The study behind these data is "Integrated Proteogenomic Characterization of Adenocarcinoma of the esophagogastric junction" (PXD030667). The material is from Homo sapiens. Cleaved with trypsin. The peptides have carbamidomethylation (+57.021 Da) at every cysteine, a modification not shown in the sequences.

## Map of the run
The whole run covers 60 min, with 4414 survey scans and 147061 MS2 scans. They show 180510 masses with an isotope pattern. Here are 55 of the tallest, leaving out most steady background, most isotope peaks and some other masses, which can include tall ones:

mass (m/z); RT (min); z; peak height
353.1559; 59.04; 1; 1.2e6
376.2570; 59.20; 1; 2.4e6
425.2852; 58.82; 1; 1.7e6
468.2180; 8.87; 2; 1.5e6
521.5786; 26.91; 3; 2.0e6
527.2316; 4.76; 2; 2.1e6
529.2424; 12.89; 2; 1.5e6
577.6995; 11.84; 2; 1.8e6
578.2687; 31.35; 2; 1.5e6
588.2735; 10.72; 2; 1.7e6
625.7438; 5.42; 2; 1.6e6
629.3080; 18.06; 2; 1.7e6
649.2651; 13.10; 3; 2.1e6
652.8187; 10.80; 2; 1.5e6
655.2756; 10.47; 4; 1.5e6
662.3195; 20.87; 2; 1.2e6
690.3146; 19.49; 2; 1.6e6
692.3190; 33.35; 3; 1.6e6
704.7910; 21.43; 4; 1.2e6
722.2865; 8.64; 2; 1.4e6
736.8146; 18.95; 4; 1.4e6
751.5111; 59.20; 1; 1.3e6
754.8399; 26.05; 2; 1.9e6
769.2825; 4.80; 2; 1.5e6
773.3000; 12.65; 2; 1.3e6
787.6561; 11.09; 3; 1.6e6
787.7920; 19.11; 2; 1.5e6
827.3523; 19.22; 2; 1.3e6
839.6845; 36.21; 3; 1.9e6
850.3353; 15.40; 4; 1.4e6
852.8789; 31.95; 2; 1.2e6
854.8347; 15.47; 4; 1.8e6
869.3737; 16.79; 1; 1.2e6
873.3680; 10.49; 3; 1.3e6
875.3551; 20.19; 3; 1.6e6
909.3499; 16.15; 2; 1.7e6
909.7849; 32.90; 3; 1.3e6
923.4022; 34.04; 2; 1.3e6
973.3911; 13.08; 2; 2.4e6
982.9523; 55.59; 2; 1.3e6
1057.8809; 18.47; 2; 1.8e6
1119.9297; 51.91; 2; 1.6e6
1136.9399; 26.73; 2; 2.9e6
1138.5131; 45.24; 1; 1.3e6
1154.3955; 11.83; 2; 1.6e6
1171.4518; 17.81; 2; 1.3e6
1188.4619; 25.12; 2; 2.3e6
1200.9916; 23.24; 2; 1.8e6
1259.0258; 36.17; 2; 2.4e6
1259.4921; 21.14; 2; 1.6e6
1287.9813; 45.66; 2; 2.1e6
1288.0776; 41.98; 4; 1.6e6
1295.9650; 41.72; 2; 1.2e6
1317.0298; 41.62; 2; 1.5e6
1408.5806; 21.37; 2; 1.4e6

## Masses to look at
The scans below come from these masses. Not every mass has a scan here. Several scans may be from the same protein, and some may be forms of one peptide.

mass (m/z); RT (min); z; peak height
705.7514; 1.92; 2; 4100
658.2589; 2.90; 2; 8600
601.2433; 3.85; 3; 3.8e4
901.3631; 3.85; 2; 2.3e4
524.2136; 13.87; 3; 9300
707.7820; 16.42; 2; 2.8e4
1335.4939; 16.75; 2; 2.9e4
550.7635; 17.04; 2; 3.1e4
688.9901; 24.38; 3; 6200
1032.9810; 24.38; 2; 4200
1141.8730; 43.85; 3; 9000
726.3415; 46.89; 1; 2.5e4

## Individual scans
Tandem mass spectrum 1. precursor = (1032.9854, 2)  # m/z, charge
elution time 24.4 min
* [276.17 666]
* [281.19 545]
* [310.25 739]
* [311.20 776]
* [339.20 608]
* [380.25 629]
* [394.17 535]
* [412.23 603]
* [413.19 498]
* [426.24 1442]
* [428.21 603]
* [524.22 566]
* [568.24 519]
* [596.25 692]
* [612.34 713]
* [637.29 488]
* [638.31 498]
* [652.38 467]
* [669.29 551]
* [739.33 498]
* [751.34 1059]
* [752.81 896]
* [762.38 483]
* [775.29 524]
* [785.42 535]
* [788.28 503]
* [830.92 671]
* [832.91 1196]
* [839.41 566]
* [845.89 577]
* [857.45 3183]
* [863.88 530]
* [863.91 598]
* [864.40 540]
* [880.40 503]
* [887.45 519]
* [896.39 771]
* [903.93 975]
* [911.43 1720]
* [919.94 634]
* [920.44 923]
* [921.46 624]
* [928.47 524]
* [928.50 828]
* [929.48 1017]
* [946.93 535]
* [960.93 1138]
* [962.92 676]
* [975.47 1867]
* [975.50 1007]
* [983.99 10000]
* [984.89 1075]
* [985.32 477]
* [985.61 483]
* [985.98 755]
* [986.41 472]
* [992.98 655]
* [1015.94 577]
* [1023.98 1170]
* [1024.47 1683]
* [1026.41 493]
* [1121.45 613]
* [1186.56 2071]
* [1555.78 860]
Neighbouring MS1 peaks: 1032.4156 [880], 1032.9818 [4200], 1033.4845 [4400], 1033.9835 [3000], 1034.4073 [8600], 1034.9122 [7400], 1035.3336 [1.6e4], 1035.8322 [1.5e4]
Fragment assignments: 412.23 (y3 +HQK) | 612.34 (y5 +SL) | 857.45 (y8 +SGT) | 928.50 (y9 +A) | 1186.56 (y11 +EE) | 524.22 (b4) | 637.29 (b5 +I) | 751.34 (b6 +N) | 762.38 (y14-H2O 2+) | 919.94 (y17-H3PO4 2+) | 311.20 (b3-H3PO4) | 426.24 (b4-H3PO4) | 596.25 (b10-NH3 2+) | 1555.78 (b15-H3PO4) | 983.99 (precursor-H3PO4 2+) | 1023.98 (precursor-H2O 2+) | 1024.47 (precursor-NH3 2+) | 920.44 (y17-H3PO4 2+ isotope)
Interpretation: KLS(ph)DINQEEASGTSLHQK
Assignment confidence: 99%
Source protein: Beta-alanine-activating enzyme (AASDH, Q4L235)

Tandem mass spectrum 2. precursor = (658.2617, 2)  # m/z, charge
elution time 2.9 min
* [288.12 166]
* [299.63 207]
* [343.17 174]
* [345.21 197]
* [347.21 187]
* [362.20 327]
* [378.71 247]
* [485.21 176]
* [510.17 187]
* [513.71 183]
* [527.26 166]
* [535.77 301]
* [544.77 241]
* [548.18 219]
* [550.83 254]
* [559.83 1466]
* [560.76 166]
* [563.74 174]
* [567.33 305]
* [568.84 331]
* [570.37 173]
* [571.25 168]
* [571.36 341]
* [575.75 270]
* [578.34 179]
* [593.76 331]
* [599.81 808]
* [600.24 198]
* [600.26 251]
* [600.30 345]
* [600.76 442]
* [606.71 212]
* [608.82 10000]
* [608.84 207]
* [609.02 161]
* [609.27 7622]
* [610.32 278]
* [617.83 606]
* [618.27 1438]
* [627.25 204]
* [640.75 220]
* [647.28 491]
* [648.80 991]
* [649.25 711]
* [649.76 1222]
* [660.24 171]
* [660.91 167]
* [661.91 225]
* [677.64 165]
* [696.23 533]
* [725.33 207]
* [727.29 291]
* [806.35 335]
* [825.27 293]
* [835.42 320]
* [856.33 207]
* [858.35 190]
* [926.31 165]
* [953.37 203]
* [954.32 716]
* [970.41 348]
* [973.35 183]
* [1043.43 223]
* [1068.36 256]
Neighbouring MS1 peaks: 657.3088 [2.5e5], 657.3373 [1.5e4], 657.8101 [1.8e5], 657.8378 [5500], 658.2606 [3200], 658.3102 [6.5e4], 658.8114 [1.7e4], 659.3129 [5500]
Fragment assignments: 362.20 (y3 +NTK) | 806.35 (y7) | 973.35 (y8 +S(ph)) | 343.17 (b3 +RAD) | 510.17 (b4 +S(ph)) | 696.23 (b6 +GE) | 825.27 (b7 +E) | 954.32 (b8 +E) | 1068.36 (b9 +N) | 299.63 (b6-H3PO4 2+) | 727.29 (b7-H3PO4) | 856.33 (b8-H3PO4) | 609.27 (precursor-H3PO4 2+) | 649.25 (precursor-H2O 2+) | 649.76 (precursor-NH3 2+)
Interpretation: RADS(ph)GEEENTK
Assignment confidence: 99%
Source protein: Protein PBDC1 (PBDC1, Q9BVG4)

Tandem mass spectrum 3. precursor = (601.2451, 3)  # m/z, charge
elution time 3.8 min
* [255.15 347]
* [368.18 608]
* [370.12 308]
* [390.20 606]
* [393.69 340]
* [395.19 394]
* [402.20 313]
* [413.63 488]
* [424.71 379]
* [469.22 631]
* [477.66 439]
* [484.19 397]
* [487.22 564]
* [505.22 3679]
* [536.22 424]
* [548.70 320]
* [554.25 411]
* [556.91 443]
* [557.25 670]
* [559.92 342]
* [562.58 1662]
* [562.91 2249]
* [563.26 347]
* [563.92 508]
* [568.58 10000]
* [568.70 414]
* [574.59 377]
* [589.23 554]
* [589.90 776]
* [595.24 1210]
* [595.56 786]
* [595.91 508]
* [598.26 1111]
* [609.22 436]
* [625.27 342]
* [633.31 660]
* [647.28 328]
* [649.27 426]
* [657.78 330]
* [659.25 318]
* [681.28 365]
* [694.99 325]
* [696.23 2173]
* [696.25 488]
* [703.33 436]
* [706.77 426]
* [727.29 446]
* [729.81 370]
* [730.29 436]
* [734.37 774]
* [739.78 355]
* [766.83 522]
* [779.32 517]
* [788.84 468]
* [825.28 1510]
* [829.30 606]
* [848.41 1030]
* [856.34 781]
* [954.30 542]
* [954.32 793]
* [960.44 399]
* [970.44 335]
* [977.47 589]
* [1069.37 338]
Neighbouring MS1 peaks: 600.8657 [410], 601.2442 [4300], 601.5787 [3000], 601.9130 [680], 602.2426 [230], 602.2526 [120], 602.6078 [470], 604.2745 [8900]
Compared with scan 2, the neutral mass is about 486.20 Da heavier. Shared peaks include that scan's b6, b7 and b8. Moved by the same mass: that scan's y3 to 848.41 (y8 here).
Fragment assignments: 390.20 (y4) | 505.22 (y5 +N(deam)) | 633.31 (y6 +K) | 734.37 (y7 +T) | 848.41 (y8 +N) | 424.71 (y8 2+) | 977.47 (y9 +E) | 730.29 (y13 2+) | 696.23 (b6) | 825.28 (b7 +E) | 954.32 (b8 +E) | 477.66 (b8 2+) | 706.77 (b12 2+) | 487.22 (y5-H2O) | 960.44 (y9-NH3) | 681.28 (y13-H3PO4 2+) | 469.22 (b5-H3PO4) | 598.26 (b6-H3PO4) | 727.29 (b7-H3PO4) | 856.34 (b8-H3PO4) | 536.22 (b10-H3PO4 2+) | 657.78 (b12-H3PO4 2+) | 779.32 (b15-H3PO4 2+) | 568.58 (precursor-H3PO4 3+) | 595.24 (precursor-H2O 3+) | 595.56 (precursor-NH3 3+)
Interpretation: RADS(ph)GEEENTKN(deam)GGEK
Assignment confidence: 90%
Source protein: Protein PBDC1 (PBDC1, Q9BVG4)

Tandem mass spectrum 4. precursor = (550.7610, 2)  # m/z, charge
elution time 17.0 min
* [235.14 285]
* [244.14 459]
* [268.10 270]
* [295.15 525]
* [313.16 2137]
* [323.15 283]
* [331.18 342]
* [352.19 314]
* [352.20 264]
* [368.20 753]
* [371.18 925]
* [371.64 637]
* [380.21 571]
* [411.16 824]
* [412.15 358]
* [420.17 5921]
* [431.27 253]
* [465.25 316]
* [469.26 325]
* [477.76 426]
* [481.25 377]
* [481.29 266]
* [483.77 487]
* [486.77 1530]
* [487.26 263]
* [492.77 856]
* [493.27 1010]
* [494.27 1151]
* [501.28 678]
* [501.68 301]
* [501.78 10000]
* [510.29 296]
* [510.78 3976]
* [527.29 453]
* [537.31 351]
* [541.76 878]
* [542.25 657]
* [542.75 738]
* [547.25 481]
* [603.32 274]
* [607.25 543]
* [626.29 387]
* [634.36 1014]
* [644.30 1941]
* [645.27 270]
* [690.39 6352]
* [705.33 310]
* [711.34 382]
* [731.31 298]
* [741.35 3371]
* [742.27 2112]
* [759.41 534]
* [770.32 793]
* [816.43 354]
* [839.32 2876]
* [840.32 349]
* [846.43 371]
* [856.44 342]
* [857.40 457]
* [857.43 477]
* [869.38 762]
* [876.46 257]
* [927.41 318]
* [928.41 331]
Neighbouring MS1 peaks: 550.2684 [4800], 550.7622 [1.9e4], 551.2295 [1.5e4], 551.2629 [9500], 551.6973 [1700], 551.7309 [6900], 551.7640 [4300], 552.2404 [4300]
Fragment assignments: 494.27 (y4) | 690.39 (y6 +PV) | 857.40 (y7 +S(ph)) | 244.14 (b2 +RS) | 607.25 (b5 +S(ph)PV) | 770.32 (b6 +Y) | 869.38 (b7 +V) | 759.41 (y7-H3PO4) | 380.21 (y7-H3PO4 2+) | 846.43 (y8-H3PO4) | 927.41 (y8-NH3) | 313.16 (b3-H3PO4) | 501.78 (precursor-H3PO4 2+) | 541.76 (precursor-H2O 2+) | 542.25 (precursor-NH3 2+) | 542.75 (precursor-NH3 2+ isotope)
Interpretation: RSS(ph)PVYVGR
Assignment confidence: 99%
Source protein: Protein-glutamine gamma-glutamyltransferase 2 (TGM2, P21980)

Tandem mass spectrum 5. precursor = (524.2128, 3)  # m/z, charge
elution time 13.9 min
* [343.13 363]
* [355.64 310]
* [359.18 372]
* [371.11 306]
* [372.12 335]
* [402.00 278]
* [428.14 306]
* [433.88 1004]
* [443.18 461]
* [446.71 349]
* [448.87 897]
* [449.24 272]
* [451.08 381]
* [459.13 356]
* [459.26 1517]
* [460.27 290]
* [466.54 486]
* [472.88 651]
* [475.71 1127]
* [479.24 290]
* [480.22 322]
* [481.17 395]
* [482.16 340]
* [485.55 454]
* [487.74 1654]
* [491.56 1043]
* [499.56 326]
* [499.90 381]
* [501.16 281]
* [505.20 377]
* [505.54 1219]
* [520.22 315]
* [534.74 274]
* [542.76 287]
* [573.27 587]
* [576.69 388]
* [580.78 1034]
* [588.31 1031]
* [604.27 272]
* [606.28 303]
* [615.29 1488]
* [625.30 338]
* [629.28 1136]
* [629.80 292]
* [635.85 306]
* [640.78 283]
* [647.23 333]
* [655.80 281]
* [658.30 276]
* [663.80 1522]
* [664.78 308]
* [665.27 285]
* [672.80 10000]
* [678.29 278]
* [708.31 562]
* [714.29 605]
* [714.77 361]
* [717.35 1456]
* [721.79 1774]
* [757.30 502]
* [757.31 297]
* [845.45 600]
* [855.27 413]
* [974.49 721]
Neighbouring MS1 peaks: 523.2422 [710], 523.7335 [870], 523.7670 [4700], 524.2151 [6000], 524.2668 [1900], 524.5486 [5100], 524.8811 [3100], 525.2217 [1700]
Fragment assignments: 459.26 (y4) | 588.31 (y5 +E) | 717.35 (y6 +E) | 359.18 (y6 2+) | 845.45 (y7 +K) | 974.49 (y8 +E) | 487.74 (y8 2+) | 580.78 (y10 2+ +GE) | 721.79 (y12 2+ +DS(ph)) | 757.31 (y13 2+ +A) | 479.24 (y8-NH3 2+) | 615.29 (y11-H3PO4 2+) | 672.80 (y12-H3PO4 2+) | 708.31 (y13-H3PO4 2+) | 443.18 (b9-H3PO4 2+) | 576.69 (b11-NH3 2+) | 491.56 (precursor-H3PO4 3+)
Interpretation: GADS(ph)GEEKEEGINR
Assignment confidence: 99%
Source protein: Protein PBDC1 (PBDC1, Q9BVG4)

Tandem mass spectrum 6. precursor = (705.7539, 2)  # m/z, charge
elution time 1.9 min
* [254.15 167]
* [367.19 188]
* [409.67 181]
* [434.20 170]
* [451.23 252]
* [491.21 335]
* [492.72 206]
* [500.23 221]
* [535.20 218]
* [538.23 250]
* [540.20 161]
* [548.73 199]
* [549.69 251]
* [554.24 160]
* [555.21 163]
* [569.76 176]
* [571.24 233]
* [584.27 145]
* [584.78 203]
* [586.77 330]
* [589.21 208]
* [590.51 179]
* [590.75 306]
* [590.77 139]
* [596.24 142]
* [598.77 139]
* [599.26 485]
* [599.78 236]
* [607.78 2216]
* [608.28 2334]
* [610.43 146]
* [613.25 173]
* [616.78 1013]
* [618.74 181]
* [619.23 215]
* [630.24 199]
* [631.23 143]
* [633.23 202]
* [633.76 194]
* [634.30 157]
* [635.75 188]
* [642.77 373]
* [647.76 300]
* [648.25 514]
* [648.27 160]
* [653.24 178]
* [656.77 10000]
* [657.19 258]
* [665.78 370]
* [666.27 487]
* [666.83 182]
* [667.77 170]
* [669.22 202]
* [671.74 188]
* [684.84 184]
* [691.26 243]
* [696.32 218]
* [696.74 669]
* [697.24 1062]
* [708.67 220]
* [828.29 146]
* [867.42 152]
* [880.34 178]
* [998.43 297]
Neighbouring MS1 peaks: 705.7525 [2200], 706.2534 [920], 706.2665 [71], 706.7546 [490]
Fragment assignments: none
Interpretation: unknown

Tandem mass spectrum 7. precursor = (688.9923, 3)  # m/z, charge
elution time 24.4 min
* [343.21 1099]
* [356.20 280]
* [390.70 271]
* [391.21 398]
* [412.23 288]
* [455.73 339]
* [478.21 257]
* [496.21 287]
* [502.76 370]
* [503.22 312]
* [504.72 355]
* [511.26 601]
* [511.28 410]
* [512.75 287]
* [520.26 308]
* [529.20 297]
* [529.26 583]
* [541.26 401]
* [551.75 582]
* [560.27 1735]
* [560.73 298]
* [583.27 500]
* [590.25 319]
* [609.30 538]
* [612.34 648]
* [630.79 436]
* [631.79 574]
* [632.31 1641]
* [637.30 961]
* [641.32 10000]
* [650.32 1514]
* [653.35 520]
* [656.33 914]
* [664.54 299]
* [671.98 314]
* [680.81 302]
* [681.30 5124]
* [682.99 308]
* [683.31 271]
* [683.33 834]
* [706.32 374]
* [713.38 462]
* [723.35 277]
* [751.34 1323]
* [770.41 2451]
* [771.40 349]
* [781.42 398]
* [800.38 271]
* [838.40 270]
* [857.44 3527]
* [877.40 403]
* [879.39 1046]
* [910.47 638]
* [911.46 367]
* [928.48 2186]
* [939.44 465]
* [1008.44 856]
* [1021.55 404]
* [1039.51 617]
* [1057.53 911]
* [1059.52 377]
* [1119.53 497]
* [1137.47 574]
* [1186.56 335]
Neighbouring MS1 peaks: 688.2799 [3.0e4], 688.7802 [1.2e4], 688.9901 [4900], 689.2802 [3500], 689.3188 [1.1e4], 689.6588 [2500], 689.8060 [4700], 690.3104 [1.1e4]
Same neutral mass as scan 1, in a different charge state and at about the same time. The peaks in common include scan 1's b5, b6, y3, y5, y8, y9 and y11.
Fragment assignments: 412.23 (y3 +HQK) | 612.34 (y5 +SL) | 713.38 (y6 +T) | 770.41 (y7 +G) | 857.44 (y8 +S) | 928.48 (y9 +A) | 1057.53 (y10 +E) | 529.26 (y10 2+) | 1186.56 (y11 +E) | 771.40 (y14 2+ +INQ) | 637.30 (b5) | 751.34 (b6 +N) | 879.39 (b7 +Q) | 1008.44 (b8 +E) | 504.72 (b8 2+) | 1137.47 (b9 +E) | 911.46 (y9-NH3) | 706.32 (y13-NH3 2+) | 653.35 (b6-H3PO4) | 781.42 (b7-H3PO4) | 391.21 (b7-H3PO4 2+) | 910.47 (b8-H3PO4) | 455.73 (b8-H3PO4 2+) | 496.21 (b8-NH3 2+) | 1039.51 (b9-H3PO4) | 520.26 (b9-H3PO4 2+) | 560.73 (b9-NH3 2+) | 609.30 (a5) | 656.33 (precursor-H3PO4 3+) | 682.99 (precursor-H2O 3+) | 683.31 (precursor-NH3 3+)
Interpretation: KLS(ph)DINQEEASGTSLHQK
Assignment confidence: 99%
Source protein: Beta-alanine-activating enzyme (AASDH, Q4L235)

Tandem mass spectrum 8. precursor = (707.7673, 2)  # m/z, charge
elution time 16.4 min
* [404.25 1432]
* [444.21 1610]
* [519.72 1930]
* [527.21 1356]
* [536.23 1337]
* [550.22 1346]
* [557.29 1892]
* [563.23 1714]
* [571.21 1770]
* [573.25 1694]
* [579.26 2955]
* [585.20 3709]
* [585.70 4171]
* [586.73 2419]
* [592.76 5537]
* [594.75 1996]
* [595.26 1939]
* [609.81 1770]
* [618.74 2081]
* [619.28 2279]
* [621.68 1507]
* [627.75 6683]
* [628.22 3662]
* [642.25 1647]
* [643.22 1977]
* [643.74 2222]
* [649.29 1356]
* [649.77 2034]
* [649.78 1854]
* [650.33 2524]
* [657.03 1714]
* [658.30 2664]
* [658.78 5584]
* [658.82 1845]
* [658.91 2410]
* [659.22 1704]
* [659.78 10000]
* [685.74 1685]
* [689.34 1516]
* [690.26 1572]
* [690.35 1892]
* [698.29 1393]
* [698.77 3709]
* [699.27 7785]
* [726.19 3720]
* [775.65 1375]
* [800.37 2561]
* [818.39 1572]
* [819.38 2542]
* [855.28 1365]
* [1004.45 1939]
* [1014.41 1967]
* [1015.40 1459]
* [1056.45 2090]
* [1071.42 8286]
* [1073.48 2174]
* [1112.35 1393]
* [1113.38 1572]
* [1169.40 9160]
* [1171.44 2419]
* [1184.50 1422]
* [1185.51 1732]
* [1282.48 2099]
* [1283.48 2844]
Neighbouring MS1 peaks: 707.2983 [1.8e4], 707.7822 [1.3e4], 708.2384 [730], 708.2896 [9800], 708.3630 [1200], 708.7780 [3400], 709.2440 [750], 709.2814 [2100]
Against scan 5, this peptide measures about 156.10 Da lighter. Shifted by that mass, divided by the ion's charge: that scan's y7 to 689.34 (y6 here), y8 to 818.39 (y7 here), y12 2+ to 643.74 (y11 2+ here).
Fragment assignments: 689.34 (y6) | 818.39 (y7 +E) | 1004.45 (y9 +GE) | 1171.44 (y10 +S(ph)) | 643.74 (y11 2+ +D) | 726.19 (b7) | 1169.40 (b11) | 585.20 (b11 2+) | 1282.48 (b12 +I) | 800.37 (y7-H2O) | 1073.48 (y10-H3PO4) | 594.75 (y11-H3PO4 2+) | 628.22 (b7-H3PO4) | 1014.41 (b10-H3PO4) | 1071.42 (b11-H3PO4) | 1184.50 (b12-H3PO4) | 592.76 (b12-H3PO4 2+) | 658.78 (precursor-H3PO4 2+) | 698.77 (precursor-H2O 2+) | 699.27 (precursor-NH3 2+) | 444.21 (int(GEEK)) | 585.70 (b11 2+ isotope) | 1185.51 (b12-H3PO4 isotope) | 1283.48 (b12 isotope)
Interpretation: GADS(ph)GEEKEEGIN
Assignment confidence: 99%
Source protein: Protein PBDC1 (PBDC1, Q9BVG4)

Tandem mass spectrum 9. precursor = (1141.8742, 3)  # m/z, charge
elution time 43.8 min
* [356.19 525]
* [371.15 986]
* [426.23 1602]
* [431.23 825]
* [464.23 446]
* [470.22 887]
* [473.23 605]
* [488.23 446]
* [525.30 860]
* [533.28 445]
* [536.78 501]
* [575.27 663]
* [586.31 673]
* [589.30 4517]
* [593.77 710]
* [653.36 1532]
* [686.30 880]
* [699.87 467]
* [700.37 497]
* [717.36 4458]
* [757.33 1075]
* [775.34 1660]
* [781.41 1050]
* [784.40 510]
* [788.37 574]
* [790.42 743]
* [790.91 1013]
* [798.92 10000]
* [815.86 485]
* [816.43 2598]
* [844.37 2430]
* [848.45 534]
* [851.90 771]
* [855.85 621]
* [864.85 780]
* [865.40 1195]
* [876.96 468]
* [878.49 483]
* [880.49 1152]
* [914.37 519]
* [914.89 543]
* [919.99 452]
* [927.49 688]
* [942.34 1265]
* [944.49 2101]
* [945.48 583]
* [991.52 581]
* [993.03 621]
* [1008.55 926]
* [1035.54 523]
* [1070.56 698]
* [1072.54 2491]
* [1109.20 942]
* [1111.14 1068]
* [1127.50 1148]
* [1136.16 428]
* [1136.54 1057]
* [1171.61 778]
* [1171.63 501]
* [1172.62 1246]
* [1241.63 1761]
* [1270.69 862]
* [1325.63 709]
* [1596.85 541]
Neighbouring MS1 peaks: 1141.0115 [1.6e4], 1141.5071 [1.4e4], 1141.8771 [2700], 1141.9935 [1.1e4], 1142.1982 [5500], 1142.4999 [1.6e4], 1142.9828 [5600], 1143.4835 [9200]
Fragment assignments: 431.23 (y3 +QQR) | 589.30 (y5 +GT) | 717.36 (y6 +Q) | 816.43 (y7 +V) | 944.49 (y8 +Q) | 1072.54 (y9 +Q) | 536.78 (y9 2+) | 1171.61 (y10 +V) | 586.31 (y10 2+) | 1270.69 (y11 +V) | 699.87 (y12 2+ +Q) | 1596.85 (y14 +PT) | 798.92 (y14 2+) | 848.45 (y15 2+ +V) | 876.96 (y16 2+ +G) | 927.49 (y17 2+ +T) | 991.52 (y18 2+ +Q) | 1070.56 (y20 2+ +AS) | 1241.63 (y24 2+) | 488.23 (b5) | 575.27 (b6 +S) | 775.34 (b8 +EA) | 942.34 (b9 +S(ph)) | 464.23 (y8-NH3 2+) | 790.42 (y14-NH3 2+) | 371.15 (b4-H2O) | 470.22 (b5-H2O) | 686.30 (b7-H2O) | 757.33 (b8-H2O) | 844.37 (b9-H3PO4) | 1109.20 (precursor-H3PO4 3+) | 356.19 (int(VQQ)) | 426.23 (int(VPTQ)) | 525.30 (int(PTQVV)) | 653.36 (int(PTQVVQ)) | 700.37 (y12 2+ isotope)
Interpretation: ASETVSEAS(ph)PGSTASQTGVPTQVVQQVQGTQQR
Assignment confidence: 98%
Source protein: MHC class II regulatory factor RFX1 (RFX1, P22670)

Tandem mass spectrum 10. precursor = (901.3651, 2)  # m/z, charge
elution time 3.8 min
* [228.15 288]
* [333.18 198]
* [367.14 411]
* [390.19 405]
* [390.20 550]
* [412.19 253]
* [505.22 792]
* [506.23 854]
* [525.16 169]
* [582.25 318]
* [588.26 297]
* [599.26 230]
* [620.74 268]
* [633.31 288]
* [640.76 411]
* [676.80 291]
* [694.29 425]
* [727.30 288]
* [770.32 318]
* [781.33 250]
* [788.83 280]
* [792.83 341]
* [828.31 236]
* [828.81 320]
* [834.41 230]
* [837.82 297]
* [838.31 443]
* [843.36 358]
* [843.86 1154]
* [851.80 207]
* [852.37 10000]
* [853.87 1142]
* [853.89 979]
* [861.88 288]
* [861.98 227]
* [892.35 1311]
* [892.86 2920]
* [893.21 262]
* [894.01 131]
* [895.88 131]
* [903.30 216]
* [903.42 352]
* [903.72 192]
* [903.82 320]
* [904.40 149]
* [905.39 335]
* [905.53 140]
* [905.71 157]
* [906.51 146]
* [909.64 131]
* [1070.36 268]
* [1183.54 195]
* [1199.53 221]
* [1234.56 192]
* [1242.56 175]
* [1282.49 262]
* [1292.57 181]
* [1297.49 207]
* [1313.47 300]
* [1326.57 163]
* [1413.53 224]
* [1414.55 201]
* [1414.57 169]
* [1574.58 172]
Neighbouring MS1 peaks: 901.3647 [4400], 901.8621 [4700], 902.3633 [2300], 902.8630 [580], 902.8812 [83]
The same neutral mass as scan 3, at another charge and at about the same time. Shared peaks include that scan's y4, y5 and y6.
Fragment assignments: 333.18 (y3 +GEK) | 390.20 (y4 +G) | 505.22 (y5 +N(deam)) | 633.31 (y6 +K) | 1292.57 (y12) | 1574.58 (y14 +DS(ph)) | 228.15 (b2 +RA) | 1297.49 (b11) | 828.31 (b15 2+) | 412.19 (b4-H3PO4) | 727.30 (b7-H3PO4) | 1199.53 (b11-H3PO4) | 852.37 (precursor-H3PO4 2+) | 892.35 (precursor-H2O 2+) | 892.86 (precursor-NH3 2+) | 828.81 (b15 2+ isotope)
Interpretation: RADS(ph)GEEENTKN(deam)GGEK
Assignment confidence: 80%
Source protein: Protein PBDC1 (PBDC1, Q9BVG4), if the peptide is right

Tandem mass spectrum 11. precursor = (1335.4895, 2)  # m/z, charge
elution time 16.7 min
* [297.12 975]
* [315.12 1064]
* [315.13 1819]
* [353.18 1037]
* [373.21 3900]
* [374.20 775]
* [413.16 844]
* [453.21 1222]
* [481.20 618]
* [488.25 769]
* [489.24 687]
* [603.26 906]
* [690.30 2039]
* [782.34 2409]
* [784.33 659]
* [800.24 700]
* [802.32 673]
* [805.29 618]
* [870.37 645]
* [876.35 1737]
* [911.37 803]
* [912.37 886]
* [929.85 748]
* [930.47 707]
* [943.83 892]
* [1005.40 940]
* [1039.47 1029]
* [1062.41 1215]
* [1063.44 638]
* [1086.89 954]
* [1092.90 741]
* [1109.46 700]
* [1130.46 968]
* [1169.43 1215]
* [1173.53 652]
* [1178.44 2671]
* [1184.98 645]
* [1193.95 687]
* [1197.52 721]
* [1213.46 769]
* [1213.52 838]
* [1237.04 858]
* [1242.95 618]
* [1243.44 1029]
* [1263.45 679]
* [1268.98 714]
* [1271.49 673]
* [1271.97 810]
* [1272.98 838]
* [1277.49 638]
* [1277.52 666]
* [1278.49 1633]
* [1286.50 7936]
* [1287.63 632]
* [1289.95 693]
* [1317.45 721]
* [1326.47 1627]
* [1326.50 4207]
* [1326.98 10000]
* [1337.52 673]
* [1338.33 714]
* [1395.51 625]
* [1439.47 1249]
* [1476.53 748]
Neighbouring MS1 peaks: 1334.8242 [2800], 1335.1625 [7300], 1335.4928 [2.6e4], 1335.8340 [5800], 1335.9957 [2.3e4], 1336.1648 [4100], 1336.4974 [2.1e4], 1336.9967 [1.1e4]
Fragment assignments: none
Interpretation: unknown

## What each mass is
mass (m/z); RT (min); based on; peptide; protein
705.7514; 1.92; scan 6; unlabelled; -
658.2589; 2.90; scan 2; RADS(ph)GEEENTK; PBDC1
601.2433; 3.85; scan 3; RADS(ph)GEEENTKN(deam)GGEK; PBDC1
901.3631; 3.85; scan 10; RADS(ph)GEEENTKN(deam)GGEK (uncertain); PBDC1, if the peptide is right
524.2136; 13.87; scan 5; GADS(ph)GEEKEEGINR; PBDC1
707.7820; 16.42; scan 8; GADS(ph)GEEKEEGIN; PBDC1
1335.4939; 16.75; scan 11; unlabelled; -
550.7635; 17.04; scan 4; RSS(ph)PVYVGR; TGM2
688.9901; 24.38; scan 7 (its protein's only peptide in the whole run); KLS(ph)DINQEEASGTSLHQK; AASDH (rests on one peptide)
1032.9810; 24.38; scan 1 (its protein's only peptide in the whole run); KLS(ph)DINQEEASGTSLHQK; AASDH (rests on one peptide)
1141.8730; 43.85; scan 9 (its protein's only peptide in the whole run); ASETVSEAS(ph)PGSTASQTGVPTQVVQQVQGTQQR; RFX1 (rests on one peptide)
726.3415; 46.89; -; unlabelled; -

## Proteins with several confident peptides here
- Scans 2, 3, 5 and 8: 4 peptides of Protein PBDC1 (PBDC1, Q9BVG4). These scans cover residues 178-207 of its 233 residues. Scan 10 may belong here too.